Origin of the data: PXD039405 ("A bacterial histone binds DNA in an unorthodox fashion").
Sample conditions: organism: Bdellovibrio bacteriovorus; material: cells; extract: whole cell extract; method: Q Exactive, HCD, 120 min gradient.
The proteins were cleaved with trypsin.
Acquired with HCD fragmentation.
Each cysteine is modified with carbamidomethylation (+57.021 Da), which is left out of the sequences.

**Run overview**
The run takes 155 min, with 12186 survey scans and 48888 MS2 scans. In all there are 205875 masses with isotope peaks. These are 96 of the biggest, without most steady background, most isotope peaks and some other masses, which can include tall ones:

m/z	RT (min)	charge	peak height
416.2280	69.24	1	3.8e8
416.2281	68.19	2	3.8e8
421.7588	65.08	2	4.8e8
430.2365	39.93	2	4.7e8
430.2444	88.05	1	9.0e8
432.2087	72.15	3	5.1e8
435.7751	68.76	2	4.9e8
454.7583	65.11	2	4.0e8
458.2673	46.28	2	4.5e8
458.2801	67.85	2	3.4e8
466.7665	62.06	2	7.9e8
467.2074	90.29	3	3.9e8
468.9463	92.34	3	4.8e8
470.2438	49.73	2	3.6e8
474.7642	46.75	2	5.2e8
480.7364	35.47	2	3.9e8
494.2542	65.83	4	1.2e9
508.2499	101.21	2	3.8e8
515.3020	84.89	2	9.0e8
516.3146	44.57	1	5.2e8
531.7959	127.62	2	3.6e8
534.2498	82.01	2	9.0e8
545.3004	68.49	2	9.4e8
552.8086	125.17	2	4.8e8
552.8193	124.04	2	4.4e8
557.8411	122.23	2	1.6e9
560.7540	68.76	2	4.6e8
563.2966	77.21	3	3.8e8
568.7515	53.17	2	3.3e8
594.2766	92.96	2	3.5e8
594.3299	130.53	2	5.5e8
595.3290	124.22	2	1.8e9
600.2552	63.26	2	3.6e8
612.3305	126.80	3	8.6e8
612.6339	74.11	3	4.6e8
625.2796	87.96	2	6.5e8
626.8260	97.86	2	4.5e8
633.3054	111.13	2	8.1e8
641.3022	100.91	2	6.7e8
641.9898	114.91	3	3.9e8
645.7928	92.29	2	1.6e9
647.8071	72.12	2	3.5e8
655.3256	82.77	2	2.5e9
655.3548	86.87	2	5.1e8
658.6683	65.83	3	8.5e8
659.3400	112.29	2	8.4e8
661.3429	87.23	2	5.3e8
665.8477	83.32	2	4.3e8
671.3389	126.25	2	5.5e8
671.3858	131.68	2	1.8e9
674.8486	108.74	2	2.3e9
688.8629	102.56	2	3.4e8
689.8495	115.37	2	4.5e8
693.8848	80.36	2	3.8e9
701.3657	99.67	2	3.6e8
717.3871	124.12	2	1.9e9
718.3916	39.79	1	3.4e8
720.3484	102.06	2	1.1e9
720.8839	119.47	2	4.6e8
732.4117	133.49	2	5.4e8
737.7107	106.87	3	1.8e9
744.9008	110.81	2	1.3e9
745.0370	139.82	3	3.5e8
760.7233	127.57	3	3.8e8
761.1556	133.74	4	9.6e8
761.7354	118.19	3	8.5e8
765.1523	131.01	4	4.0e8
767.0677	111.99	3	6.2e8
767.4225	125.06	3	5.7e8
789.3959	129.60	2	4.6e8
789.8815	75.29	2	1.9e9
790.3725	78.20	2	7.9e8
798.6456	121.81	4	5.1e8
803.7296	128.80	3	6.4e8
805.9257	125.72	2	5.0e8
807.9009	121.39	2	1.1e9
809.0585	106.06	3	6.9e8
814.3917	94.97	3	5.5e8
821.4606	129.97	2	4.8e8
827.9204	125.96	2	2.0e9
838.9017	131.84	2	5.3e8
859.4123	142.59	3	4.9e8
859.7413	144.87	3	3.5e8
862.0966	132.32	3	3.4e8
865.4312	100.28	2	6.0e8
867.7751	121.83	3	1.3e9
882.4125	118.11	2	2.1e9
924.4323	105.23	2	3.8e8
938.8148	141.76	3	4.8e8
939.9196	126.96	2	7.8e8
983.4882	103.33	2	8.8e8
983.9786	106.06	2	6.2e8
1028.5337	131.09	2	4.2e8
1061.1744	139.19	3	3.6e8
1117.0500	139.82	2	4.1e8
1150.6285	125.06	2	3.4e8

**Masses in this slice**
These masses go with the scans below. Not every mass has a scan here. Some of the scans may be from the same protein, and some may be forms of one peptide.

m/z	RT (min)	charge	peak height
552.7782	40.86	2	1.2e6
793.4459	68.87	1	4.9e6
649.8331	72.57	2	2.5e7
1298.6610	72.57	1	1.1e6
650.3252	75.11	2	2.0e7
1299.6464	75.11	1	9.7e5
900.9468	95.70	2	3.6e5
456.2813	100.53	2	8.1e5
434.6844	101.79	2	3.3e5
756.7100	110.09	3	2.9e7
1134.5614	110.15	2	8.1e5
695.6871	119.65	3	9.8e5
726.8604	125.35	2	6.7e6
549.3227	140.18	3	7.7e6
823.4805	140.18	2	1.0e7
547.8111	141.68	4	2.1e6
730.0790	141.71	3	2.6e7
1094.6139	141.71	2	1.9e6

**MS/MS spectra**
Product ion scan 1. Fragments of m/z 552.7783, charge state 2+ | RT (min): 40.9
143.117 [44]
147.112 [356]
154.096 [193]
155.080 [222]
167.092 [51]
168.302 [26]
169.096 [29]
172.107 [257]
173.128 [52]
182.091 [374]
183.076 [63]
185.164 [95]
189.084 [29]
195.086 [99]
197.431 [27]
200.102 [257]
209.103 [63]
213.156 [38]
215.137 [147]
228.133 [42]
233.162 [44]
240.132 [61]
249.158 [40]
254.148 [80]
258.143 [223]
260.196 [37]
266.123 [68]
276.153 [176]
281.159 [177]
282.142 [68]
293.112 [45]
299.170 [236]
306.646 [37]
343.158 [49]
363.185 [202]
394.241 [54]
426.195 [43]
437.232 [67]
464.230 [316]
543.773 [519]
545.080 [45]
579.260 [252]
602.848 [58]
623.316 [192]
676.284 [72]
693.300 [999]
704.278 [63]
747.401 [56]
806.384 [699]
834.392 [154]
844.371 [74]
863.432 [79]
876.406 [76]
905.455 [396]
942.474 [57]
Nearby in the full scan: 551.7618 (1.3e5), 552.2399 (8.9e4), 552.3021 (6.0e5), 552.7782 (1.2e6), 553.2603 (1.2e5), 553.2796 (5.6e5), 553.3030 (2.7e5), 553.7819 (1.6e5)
Best hit: QAVINDTSEK
Chance of being right: 99%
Close rivals: -
Source protein: UvrABC system protein C (uvrC, Q6MKS2)
Peak identities: y1 = 147.112, a2 = 172.107, b2-18 = 182.091, b2-17 = 183.076, VI-28 internal = 185.164, TS internal = 189.084, b2 = 200.102, VI internal = 213.156, IN internal = 228.133, y2-18 = 258.143, y2 = 276.153, b3-18 = 281.159, b3-17 = 282.142, b3 = 299.170, IND internal = 343.158, y3 = 363.185, b4-18 = 394.241, y4 = 464.230, precursor-18^2+ = 543.773, y5 = 579.260, b6-18 = 623.316, y6 = 693.300, y7 = 806.384, y8 = 905.455

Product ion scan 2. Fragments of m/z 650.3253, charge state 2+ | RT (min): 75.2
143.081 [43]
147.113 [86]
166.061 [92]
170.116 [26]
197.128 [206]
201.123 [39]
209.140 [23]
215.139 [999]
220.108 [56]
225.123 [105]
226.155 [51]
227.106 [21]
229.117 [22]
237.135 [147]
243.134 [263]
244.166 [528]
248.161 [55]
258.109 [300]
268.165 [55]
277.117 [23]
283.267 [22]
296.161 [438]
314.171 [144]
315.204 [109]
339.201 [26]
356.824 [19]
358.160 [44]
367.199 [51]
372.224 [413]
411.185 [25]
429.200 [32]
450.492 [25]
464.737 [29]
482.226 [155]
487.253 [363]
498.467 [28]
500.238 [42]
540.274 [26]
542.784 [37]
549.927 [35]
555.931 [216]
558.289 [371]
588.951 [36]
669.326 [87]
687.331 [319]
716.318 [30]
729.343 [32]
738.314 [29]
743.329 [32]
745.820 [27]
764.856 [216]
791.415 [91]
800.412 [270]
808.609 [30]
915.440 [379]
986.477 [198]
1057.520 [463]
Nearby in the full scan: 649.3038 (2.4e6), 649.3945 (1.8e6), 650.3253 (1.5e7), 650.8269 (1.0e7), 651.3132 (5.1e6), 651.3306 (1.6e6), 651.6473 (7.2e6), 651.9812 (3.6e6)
Best hit: EIAADLEAN(deam)GAPK
Chance of being right: 99%
Close rivals: -
Source protein: cytochrome-c oxidase (fixN, Q6MK05)
Peak identities: AA internal = 143.081, y1 = 147.113, DL-28 internal = 201.123, a2 = 215.139, b2-18 = 225.123, y2-18 = 226.155, DL internal = 229.117, b2 = 243.134, y2 = 244.166, AAD internal = 258.109, b3-18 = 296.161, b3 = 314.171, y3 = 315.204, DLE internal = 358.160, b4-18 = 367.199, y4 = 372.224, ADLE internal = 429.200, b5-18 = 482.226, y5 = 487.253, b5 = 500.238, y6 = 558.289, y7-18 = 669.326, y7 = 687.331, y8 = 800.412, y9 = 915.440, y10 = 986.477, y11 = 1057.520

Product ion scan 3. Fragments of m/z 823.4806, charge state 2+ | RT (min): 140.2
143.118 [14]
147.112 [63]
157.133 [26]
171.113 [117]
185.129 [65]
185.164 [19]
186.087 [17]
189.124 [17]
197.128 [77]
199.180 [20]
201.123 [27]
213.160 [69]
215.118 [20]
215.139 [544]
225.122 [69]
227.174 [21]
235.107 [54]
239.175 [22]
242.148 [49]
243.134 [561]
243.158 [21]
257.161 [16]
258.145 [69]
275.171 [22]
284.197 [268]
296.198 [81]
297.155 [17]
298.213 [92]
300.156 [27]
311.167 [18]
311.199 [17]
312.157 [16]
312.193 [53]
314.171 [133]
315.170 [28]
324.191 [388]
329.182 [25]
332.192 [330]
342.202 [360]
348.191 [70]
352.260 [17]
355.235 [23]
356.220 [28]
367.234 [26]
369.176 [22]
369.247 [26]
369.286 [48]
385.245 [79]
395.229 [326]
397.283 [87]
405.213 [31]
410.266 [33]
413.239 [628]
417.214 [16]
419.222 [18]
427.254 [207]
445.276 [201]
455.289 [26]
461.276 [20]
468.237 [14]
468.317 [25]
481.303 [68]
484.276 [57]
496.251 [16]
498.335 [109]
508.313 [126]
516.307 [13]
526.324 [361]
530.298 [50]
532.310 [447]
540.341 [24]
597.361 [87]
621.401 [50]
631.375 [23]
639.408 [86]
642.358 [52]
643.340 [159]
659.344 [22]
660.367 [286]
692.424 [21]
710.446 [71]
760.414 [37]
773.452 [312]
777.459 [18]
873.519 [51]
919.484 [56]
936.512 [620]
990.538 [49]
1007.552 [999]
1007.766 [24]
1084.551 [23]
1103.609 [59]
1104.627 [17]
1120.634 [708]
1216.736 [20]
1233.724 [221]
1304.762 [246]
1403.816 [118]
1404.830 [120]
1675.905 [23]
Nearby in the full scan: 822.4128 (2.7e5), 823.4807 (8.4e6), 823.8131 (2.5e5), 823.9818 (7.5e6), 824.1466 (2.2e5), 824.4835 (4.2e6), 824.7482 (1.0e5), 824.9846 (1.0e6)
Best hit: EIVALIAYLQSLGQK
Chance of being right: 99%
Close rivals: -
Source protein: cytochrome-c oxidase (fixN, Q6MK05)
Peak identities: VA-28 internal = 143.118, y1 = 147.112, AL-28 internal = 157.133, VA internal = 171.113, AL internal = 185.129, IV-28 internal = 185.164, GQ internal = 186.087, LI-28 internal = 199.180, SL internal = 201.123, IV internal = 213.160, a2 = 215.139, b2-18 = 225.122, LI internal = 227.174, AY internal = 235.107, LQ internal = 242.148, b2 = 243.134, y2-18 = 257.161, y2-17 = 258.145, y2 = 275.171, IVA internal = 284.197, ALI internal = 298.213, y3-17 = 315.170, b3-18 = 324.191, LQS internal = 329.182, y3 = 332.192, b3 = 342.202, IAY internal = 348.191, ALIA internal = 369.247, a4 = 385.245, b4-18 = 395.229, IVAL internal = 397.283, YLQ internal = 405.213, b4 = 413.239, y4 = 445.276, LIAY internal = 461.276, b5-18 = 508.313, b5 = 526.324, y5 = 532.310, b6-18 = 621.401, b6 = 639.408, y6-18 = 642.358, y6-17 = 643.340, y6 = 660.367, b7 = 710.446, y7 = 773.452, y8-17 = 919.484, y8 = 936.512, y9 = 1007.552, y10-17 = 1103.609, y10 = 1120.634, y11 = 1233.724, y12 = 1304.762, y13 = 1403.816, y13 isotope = 1404.830

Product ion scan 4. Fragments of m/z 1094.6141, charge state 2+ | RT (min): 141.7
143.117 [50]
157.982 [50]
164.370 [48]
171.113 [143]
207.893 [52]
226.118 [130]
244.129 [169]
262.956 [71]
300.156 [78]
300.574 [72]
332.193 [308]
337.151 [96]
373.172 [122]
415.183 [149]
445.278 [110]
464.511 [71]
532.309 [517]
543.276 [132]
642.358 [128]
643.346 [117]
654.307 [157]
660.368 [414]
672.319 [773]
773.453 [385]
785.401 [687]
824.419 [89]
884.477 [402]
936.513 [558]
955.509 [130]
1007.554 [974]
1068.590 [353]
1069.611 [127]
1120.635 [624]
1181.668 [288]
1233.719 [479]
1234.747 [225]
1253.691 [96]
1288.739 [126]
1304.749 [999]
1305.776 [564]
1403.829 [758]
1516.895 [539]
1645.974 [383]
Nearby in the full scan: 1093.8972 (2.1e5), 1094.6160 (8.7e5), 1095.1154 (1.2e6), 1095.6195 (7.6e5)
Relative to scan 3, the neutral mass is about 542.27 Da heavier. Recurring here: that scan's y6, y7, y8, y9, y10, y11, y12 and y13. Moved by the same mass: that scan's b2 to 785.401 (b7 here), b3 to 884.477 (b8 here), b4 to 955.509 (b9 here), b5 to 1068.590 (b10 here), b6 to 1181.668 (b11 here).
Best hit: GLEDKEIVALIAYLQSLGQK
Chance of being right: 99%
Close rivals: -
Source protein: cytochrome-c oxidase (fixN, Q6MK05)
Peak identities: a2 = 143.117, b2 = 171.113, DK internal = 244.129, b3 = 300.156, y3 = 332.193, EDK internal = 373.172, b4 = 415.183, y4 = 445.278, y5 = 532.309, b5 = 543.276, y6-18 = 642.358, y6-17 = 643.346, b6-18 = 654.307, y6 = 660.368, b6 = 672.319, y7 = 773.453, b7 = 785.401, b8 = 884.477, y8 = 936.513, b9 = 955.509, y9 = 1007.554, b10 = 1068.590, y10 = 1120.635, b11 = 1181.668, y11 = 1233.719, y12 = 1304.749, y13 = 1403.829, y14 = 1516.895, y15 = 1645.974

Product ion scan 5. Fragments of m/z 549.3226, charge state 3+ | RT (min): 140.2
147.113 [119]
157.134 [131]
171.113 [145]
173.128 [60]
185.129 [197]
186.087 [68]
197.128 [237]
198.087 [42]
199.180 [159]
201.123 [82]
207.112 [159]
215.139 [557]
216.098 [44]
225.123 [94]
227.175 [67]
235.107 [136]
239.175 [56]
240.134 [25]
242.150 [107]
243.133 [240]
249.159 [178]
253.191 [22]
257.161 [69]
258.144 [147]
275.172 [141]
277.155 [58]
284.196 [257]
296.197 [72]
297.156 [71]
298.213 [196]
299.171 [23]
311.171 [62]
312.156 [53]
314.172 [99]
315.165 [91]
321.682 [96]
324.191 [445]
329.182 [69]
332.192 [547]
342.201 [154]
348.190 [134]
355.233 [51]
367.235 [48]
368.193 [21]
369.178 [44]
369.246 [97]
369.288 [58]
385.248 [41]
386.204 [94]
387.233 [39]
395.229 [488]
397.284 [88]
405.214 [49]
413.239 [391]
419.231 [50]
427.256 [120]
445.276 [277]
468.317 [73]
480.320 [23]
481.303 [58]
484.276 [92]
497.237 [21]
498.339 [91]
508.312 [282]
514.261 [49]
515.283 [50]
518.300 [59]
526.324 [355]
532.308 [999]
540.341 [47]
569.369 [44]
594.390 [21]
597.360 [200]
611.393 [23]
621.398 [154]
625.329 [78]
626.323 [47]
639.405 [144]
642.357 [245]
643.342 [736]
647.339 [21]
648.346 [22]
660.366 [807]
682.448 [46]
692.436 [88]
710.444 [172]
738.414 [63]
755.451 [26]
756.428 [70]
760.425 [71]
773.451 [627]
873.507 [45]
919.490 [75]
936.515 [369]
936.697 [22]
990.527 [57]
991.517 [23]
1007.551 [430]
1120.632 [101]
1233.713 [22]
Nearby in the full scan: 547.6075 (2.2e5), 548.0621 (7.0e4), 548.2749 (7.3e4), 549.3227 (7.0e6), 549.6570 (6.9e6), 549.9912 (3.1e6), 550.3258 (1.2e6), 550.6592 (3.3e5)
Same neutral mass as scan 3, at another charge and at about the same time. The peaks in common include scan 3's y4, y5, y6, y7, y8, y9, y10 and y11.
Best hit: EIVALIAYLQSLGQK
Chance of being right: 99%
Close rivals: -
Source protein: cytochrome-c oxidase (fixN, Q6MK05)
Peak identities: y1 = 147.113, AL-28 internal = 157.134, VA internal = 171.113, SL-28 internal = 173.128, AL internal = 185.129, GQ internal = 186.087, QS-18 internal = 198.087, LI-28 internal = 199.180, SL internal = 201.123, AY-28 internal = 207.112, a2 = 215.139, QS internal = 216.098, b2-18 = 225.123, LI internal = 227.175, AY internal = 235.107, LQ internal = 242.150, b2 = 243.133, YL-28 internal = 249.159, y2-18 = 257.161, y2-17 = 258.144, y2 = 275.172, YL internal = 277.155, IVA internal = 284.196, ALI internal = 298.213, LGQ internal = 299.171, LQS-18 internal = 311.171, y3-17 = 315.165, y6-18^2+ = 321.682, b3-18 = 324.191, LQS internal = 329.182, y3 = 332.192, b3 = 342.201, IAY internal = 348.190, ALIA internal = 369.246, QSLG internal = 386.204, y7^2+ = 387.233, b4-18 = 395.229, YLQ internal = 405.214, b4 = 413.239, y4 = 445.276, b5-18 = 508.312, y5-17 = 515.283, b5 = 526.324, y5 = 532.308, b6-18 = 621.398, b6 = 639.405, y6-18 = 642.357, y6-17 = 643.342, y6 = 660.366, a7 = 682.448, b7-18 = 692.436, b7 = 710.444, y7-17 = 756.428, y7 = 773.451, b8 = 873.507, y8-17 = 919.490, y8 = 936.515, y9-17 = 990.527, y9 = 1007.551, y10 = 1120.632, y11 = 1233.713

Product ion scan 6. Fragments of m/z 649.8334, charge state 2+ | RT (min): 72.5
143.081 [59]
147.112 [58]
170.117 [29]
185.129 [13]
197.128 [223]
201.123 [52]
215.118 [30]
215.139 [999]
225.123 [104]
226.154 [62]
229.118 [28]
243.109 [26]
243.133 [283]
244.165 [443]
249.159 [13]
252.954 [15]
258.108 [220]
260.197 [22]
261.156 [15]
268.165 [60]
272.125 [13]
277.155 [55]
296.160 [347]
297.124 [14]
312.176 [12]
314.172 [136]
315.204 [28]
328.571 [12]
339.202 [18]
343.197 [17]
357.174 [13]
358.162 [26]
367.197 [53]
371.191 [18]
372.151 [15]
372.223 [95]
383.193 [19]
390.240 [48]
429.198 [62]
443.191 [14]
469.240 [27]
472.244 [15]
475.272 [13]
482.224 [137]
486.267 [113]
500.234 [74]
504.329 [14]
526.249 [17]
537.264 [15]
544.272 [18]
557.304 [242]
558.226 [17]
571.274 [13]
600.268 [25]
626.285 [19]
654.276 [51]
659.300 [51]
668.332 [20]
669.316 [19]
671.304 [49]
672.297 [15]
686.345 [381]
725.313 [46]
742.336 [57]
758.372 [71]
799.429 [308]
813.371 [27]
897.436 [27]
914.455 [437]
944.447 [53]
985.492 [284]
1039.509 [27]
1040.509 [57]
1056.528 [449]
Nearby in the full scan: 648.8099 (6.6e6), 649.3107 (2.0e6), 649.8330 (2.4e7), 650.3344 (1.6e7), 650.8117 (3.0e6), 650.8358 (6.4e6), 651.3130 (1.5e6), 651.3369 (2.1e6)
Against scan 2, this peptide measures about 0.98 Da lighter. Shared peaks include scan 2's b2, b3, b5, y1, y2, y3 and y4. Shifted by that mass: that scan's y5 to 486.267, y6 to 557.304, y7 to 686.345, y8 to 799.429, y9 to 914.455.
Best hit: EIAADLEANGAPK
Chance of being right: 99%
Close rivals: -
Source protein: cytochrome-c oxidase (fixN, Q6MK05)
Peak identities: AA internal = 143.081, y1 = 147.112, IA internal = 185.129, DL-28 internal = 201.123, a2 = 215.139, b2-18 = 225.123, y2-18 = 226.154, DL internal = 229.118, ANG internal = 243.109, b2 = 243.133, y2 = 244.165, AAD internal = 258.108, b3-18 = 296.160, b3 = 314.172, y3 = 315.204, DLE internal = 358.162, b4-18 = 367.197, IAAD internal = 371.191, EANG internal = 372.151, y4 = 372.223, ADLE internal = 429.198, y5-17 = 469.240, b5-18 = 482.224, y5 = 486.267, b5 = 500.234, y6 = 557.304, y7-18 = 668.332, y7-17 = 669.316, y7 = 686.345, y8 = 799.429, y9-17 = 897.436, y9 = 914.455, y10 = 985.492, y11-17 = 1039.509, y11 = 1056.528

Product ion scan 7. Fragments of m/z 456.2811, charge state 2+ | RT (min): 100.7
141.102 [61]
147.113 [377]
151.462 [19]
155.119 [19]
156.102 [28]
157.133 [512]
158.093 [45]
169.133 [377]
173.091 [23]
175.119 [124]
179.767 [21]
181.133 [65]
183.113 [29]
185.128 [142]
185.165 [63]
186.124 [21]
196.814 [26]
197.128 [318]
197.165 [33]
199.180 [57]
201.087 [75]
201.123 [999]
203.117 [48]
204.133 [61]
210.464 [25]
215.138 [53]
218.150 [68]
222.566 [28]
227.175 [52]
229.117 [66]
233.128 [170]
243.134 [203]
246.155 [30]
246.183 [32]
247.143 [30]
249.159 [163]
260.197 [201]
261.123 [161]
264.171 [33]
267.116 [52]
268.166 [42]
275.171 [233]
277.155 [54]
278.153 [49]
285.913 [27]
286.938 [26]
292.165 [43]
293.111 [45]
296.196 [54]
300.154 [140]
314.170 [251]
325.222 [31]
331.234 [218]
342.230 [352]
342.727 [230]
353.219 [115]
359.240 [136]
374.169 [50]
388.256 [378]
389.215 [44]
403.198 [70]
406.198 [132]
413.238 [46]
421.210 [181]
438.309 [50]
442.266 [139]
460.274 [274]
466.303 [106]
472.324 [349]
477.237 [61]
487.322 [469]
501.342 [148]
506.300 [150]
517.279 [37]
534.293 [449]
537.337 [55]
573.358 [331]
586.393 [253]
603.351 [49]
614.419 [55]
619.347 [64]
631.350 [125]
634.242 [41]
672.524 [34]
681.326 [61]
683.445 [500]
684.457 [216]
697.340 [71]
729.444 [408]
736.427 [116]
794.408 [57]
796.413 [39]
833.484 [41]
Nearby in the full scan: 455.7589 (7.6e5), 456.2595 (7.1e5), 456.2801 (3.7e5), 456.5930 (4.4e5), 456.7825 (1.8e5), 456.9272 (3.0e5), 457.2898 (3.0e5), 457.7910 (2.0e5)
Best hit: DIPVVGLAK
Chance of being right: 99%
Close rivals: -
Source protein: UvrABC system protein C (uvrC, Q6MKS2)
Peak identities: y1 = 147.113, a2 = 201.123, y2 = 218.150, b2 = 229.117, PVV internal = 296.196, y3 = 331.234, y7^2+ = 342.230, PVVG internal = 353.219, y4 = 388.256, PVVGL internal = 466.303, y5 = 487.322, b5-18 = 506.300, PVVGLA internal = 537.337, y6 = 586.393, y7 = 683.445

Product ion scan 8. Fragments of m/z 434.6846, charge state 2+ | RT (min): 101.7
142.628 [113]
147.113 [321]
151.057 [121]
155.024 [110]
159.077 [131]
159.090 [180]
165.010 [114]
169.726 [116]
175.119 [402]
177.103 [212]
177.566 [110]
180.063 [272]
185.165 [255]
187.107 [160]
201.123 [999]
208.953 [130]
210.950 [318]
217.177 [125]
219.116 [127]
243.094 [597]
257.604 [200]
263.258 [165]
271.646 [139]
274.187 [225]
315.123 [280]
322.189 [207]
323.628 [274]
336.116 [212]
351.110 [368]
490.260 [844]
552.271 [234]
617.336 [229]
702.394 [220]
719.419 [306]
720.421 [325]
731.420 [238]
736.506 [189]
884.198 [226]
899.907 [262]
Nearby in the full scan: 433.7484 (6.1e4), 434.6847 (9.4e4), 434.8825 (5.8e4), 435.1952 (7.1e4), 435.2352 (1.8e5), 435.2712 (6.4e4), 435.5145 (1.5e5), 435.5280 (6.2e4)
Best hit: no confident match

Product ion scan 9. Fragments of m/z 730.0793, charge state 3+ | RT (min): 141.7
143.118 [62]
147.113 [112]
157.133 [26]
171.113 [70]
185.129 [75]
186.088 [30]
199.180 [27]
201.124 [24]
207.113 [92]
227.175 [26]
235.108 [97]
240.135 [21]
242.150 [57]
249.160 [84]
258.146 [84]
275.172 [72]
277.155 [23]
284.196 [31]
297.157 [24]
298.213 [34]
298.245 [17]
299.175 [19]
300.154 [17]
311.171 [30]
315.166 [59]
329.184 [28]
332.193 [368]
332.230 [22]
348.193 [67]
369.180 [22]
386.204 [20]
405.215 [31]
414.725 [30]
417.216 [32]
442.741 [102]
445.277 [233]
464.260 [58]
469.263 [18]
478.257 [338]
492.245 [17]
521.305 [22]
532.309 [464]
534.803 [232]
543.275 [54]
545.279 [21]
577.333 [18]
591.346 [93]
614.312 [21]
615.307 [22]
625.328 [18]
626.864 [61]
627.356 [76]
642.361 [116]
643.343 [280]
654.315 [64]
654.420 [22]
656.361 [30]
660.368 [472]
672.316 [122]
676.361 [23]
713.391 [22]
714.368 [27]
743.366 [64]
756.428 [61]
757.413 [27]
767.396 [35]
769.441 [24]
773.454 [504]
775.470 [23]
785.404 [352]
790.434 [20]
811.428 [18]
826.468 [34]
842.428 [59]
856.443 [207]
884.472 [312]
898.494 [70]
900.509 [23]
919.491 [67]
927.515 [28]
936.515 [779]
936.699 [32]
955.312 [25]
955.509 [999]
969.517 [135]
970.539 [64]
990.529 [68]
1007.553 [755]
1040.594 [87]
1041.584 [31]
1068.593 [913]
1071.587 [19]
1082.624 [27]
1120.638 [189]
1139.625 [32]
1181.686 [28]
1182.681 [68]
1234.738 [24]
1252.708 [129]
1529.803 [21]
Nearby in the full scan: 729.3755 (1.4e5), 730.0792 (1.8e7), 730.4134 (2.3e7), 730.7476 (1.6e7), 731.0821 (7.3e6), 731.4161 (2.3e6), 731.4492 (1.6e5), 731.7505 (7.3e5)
Same neutral mass as scan 4, in a different charge state and at about the same time. Shared peaks include that scan's y3, y4, y5, y6, y7, y8, y9 and y10.
Best hit: GLEDKEIVALIAYLQSLGQK
Chance of being right: 99%
Close rivals: -
Source protein: cytochrome-c oxidase (fixN, Q6MK05)
Peak identities: a2 = 143.118, y1 = 147.113, AL-28 internal = 157.133, b2 = 171.113, AL internal = 185.129, GQ internal = 186.088, LI-28 internal = 199.180, SL internal = 201.124, AY-28 internal = 207.113, LI internal = 227.175, AY internal = 235.108, LQ internal = 242.150, YL-28 internal = 249.160, y2-17 = 258.146, y2 = 275.172, YL internal = 277.155, IVA internal = 284.196, ALI internal = 298.213, b3 = 300.154, LQS-18 internal = 311.171, y3-17 = 315.166, LQS internal = 329.184, y3 = 332.193, IAY internal = 348.193, QSLG internal = 386.204, YLQ internal = 405.215, b8^2+ = 442.741, y4 = 445.277, b9^2+ = 478.257, YLQS internal = 492.245, y5 = 532.309, b10^2+ = 534.803, b5 = 543.275, b11^2+ = 591.346, b12^2+ = 626.864, y6-18 = 642.361, y6-17 = 643.343, b6-18 = 654.315, y6 = 660.368, b6 = 672.316, y7-17 = 756.428, a7 = 757.413, b7-18 = 767.396, y7 = 773.454, b7 = 785.404, b8 = 884.472, y8-17 = 919.491, a9 = 927.515, y8 = 936.515, b9 = 955.509, y9-17 = 990.529, y9 = 1007.553, a10 = 1040.594, b10 = 1068.593, y10 = 1120.638, b11 = 1181.686, b12 = 1252.708

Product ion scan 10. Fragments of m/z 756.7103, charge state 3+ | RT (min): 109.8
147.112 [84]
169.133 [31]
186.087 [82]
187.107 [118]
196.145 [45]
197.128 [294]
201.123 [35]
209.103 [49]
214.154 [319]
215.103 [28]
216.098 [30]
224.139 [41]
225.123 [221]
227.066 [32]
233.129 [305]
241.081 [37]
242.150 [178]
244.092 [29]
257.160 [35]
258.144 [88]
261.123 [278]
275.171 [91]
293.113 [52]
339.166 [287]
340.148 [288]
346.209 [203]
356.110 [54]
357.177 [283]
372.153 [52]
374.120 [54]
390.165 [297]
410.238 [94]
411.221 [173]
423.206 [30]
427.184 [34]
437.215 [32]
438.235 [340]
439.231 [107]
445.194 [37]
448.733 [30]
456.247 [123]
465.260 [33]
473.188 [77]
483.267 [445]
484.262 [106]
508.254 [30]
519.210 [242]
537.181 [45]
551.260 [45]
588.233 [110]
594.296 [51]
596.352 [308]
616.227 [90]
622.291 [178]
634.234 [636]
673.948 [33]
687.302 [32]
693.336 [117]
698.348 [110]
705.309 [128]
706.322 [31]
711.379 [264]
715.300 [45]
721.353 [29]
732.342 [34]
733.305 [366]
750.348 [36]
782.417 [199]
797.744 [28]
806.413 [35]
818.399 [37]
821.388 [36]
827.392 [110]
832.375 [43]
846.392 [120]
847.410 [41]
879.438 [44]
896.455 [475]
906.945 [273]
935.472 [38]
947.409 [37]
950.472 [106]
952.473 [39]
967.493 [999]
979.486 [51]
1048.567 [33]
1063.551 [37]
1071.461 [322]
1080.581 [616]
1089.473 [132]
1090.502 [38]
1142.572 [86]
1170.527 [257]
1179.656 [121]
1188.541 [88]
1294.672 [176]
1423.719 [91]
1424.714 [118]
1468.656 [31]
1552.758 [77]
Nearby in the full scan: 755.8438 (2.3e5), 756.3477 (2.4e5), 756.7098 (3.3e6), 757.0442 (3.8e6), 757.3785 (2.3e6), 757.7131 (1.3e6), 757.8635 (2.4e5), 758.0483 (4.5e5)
Best hit: QLDVPYEEDVIANADIHAQK
Chance of being right: 99%
Close rivals: -
Source protein: cytochrome-c oxidase (fixN, Q6MK05)
Peak identities: y1 = 147.112, VP-28 internal = 169.133, AN internal = 186.087, DV-28 internal = 187.107, VP internal = 197.128, HA internal = 209.103, a2 = 214.154, DV internal = 215.103, b2-18 = 224.139, b2-17 = 225.123, PY-28 internal = 233.129, b2 = 242.150, y2-18 = 257.160, y2-17 = 258.144, PY internal = 261.123, y2 = 275.171, YE internal = 293.113, b3-18 = 339.166, b3-17 = 340.148, y3 = 346.209, EED-18 internal = 356.110, b3 = 357.177, ANAD internal = 372.153, EED internal = 374.120, PYE internal = 390.165, ADIH internal = 437.215, b4-18 = 438.235, y8^2+ = 448.733, b4 = 456.247, y4-18 = 465.260, EEDV internal = 473.188, y4 = 483.267, PYEE internal = 519.210, YEED internal = 537.181, y5 = 596.352, PYEED internal = 634.234, b6-18 = 698.348, y6 = 711.379, PYEEDV internal = 733.305, y7 = 782.417, b7-18 = 827.392, y8-17 = 879.438, y8 = 896.455, y16^2+ = 906.945, y9-17 = 950.472, y9 = 967.493, y10-17 = 1063.551, b9-18 = 1071.461, y10 = 1080.581, b9 = 1089.473, b10-18 = 1170.527, y11 = 1179.656, b10 = 1188.541, y12 = 1294.672, y13 = 1423.719, y13 isotope = 1424.714, y14 = 1552.758

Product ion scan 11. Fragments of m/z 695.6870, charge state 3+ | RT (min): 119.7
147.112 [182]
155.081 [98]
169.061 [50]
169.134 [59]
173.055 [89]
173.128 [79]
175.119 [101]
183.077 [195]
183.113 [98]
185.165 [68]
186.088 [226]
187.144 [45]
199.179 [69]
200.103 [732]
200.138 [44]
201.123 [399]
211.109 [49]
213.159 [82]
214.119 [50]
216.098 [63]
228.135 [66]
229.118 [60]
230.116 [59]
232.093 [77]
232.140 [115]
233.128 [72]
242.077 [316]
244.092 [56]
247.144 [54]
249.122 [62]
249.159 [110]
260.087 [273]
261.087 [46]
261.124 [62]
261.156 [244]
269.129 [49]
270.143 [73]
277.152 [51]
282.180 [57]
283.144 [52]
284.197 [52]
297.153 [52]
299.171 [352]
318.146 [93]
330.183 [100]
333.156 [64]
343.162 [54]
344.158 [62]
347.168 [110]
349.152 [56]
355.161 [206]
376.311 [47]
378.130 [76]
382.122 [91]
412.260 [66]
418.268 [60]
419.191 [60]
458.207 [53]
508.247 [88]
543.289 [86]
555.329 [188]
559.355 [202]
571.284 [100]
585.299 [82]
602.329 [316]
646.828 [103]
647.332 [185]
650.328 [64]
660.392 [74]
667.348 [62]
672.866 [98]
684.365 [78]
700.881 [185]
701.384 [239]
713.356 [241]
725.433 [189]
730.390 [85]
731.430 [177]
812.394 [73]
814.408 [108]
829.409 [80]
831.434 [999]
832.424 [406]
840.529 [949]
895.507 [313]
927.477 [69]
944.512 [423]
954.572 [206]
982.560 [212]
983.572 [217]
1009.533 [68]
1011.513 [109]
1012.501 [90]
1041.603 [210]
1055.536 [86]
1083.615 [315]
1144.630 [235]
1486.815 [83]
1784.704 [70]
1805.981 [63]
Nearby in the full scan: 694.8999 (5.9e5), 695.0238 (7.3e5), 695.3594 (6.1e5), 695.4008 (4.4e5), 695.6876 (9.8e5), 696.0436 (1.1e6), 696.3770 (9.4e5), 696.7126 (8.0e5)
Best hit: DGSLYFGPYTSGLAVHGTIK at M+2
Chance of being right: 90%
Close rivals: -
Source protein: UvrABC system protein C (uvrC, Q6MKS2)
Peak identities: y1 = 147.112, b2 = 173.055, y4-17^2+ = 201.123, a3 = 232.093, b3-18 = 242.077, b3 = 260.087, b4-18 = 355.161, y4 = 418.268, y5 = 555.329, y14^2+ = 700.881, y14^2+ isotope = 701.384, y7 = 725.433, y10 = 982.560, y10 isotope = 983.572, y11 = 1083.615, y17-18 = 1805.981

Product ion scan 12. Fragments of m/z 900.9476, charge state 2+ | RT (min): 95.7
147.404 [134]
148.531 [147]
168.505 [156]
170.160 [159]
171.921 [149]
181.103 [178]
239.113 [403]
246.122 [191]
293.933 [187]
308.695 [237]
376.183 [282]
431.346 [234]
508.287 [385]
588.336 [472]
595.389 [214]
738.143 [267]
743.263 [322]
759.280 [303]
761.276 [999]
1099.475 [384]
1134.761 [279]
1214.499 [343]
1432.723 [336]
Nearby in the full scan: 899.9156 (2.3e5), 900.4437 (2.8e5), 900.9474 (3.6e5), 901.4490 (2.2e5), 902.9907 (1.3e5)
Best hit: HTEYDDPQLIVIDGGK at M+1
Chance of being right: 90%
Close rivals: -
Source protein: UvrABC system protein C (uvrC, Q6MKS2)
Peak identities: b2 = 239.113, y4 = 376.183, y6 = 588.336, b6-18 = 743.263, b6 = 761.276, b9 = 1099.475, y13 = 1432.723

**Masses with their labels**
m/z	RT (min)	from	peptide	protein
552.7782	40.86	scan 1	QAVINDTSEK	uvrC
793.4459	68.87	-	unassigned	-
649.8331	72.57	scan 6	EIAADLEANGAPK	fixN
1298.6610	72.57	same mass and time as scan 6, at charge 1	EIAADLEANGAPK	fixN
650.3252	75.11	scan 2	EIAADLEAN(deam)GAPK	fixN
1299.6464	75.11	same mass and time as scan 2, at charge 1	EIAADLEAN(deam)GAPK	fixN
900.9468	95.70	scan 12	HTEYDDPQLIVIDGGK at M+1	uvrC
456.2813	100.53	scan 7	DIPVVGLAK	uvrC
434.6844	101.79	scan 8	unassigned	-
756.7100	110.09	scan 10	QLDVPYEEDVIANADIHAQK	fixN
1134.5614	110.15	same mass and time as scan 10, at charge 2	QLDVPYEEDVIANADIHAQK	fixN
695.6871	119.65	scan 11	DGSLYFGPYTSGLAVHGTIK at M+2	uvrC
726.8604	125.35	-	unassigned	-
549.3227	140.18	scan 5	EIVALIAYLQSLGQK	fixN
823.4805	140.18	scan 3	EIVALIAYLQSLGQK	fixN
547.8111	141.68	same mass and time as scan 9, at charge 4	GLEDKEIVALIAYLQSLGQK	fixN
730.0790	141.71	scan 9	GLEDKEIVALIAYLQSLGQK	fixN
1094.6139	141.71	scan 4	GLEDKEIVALIAYLQSLGQK	fixN

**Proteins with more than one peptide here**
- Scans 1, 7, 11 and 12: 4 peptides of UvrABC system protein C (uvrC, Q6MKS2). These scans cover residues 128-147, 246-255, 460-475 and 492-500 of its 630 residues.
- Scans 2, 3, 4, 5, 6, 9 and 10: 4 peptides of cytochrome-c oxidase (fixN, Q6MK05). These scans cover residues 647-666 and 670-702 of its 706 residues.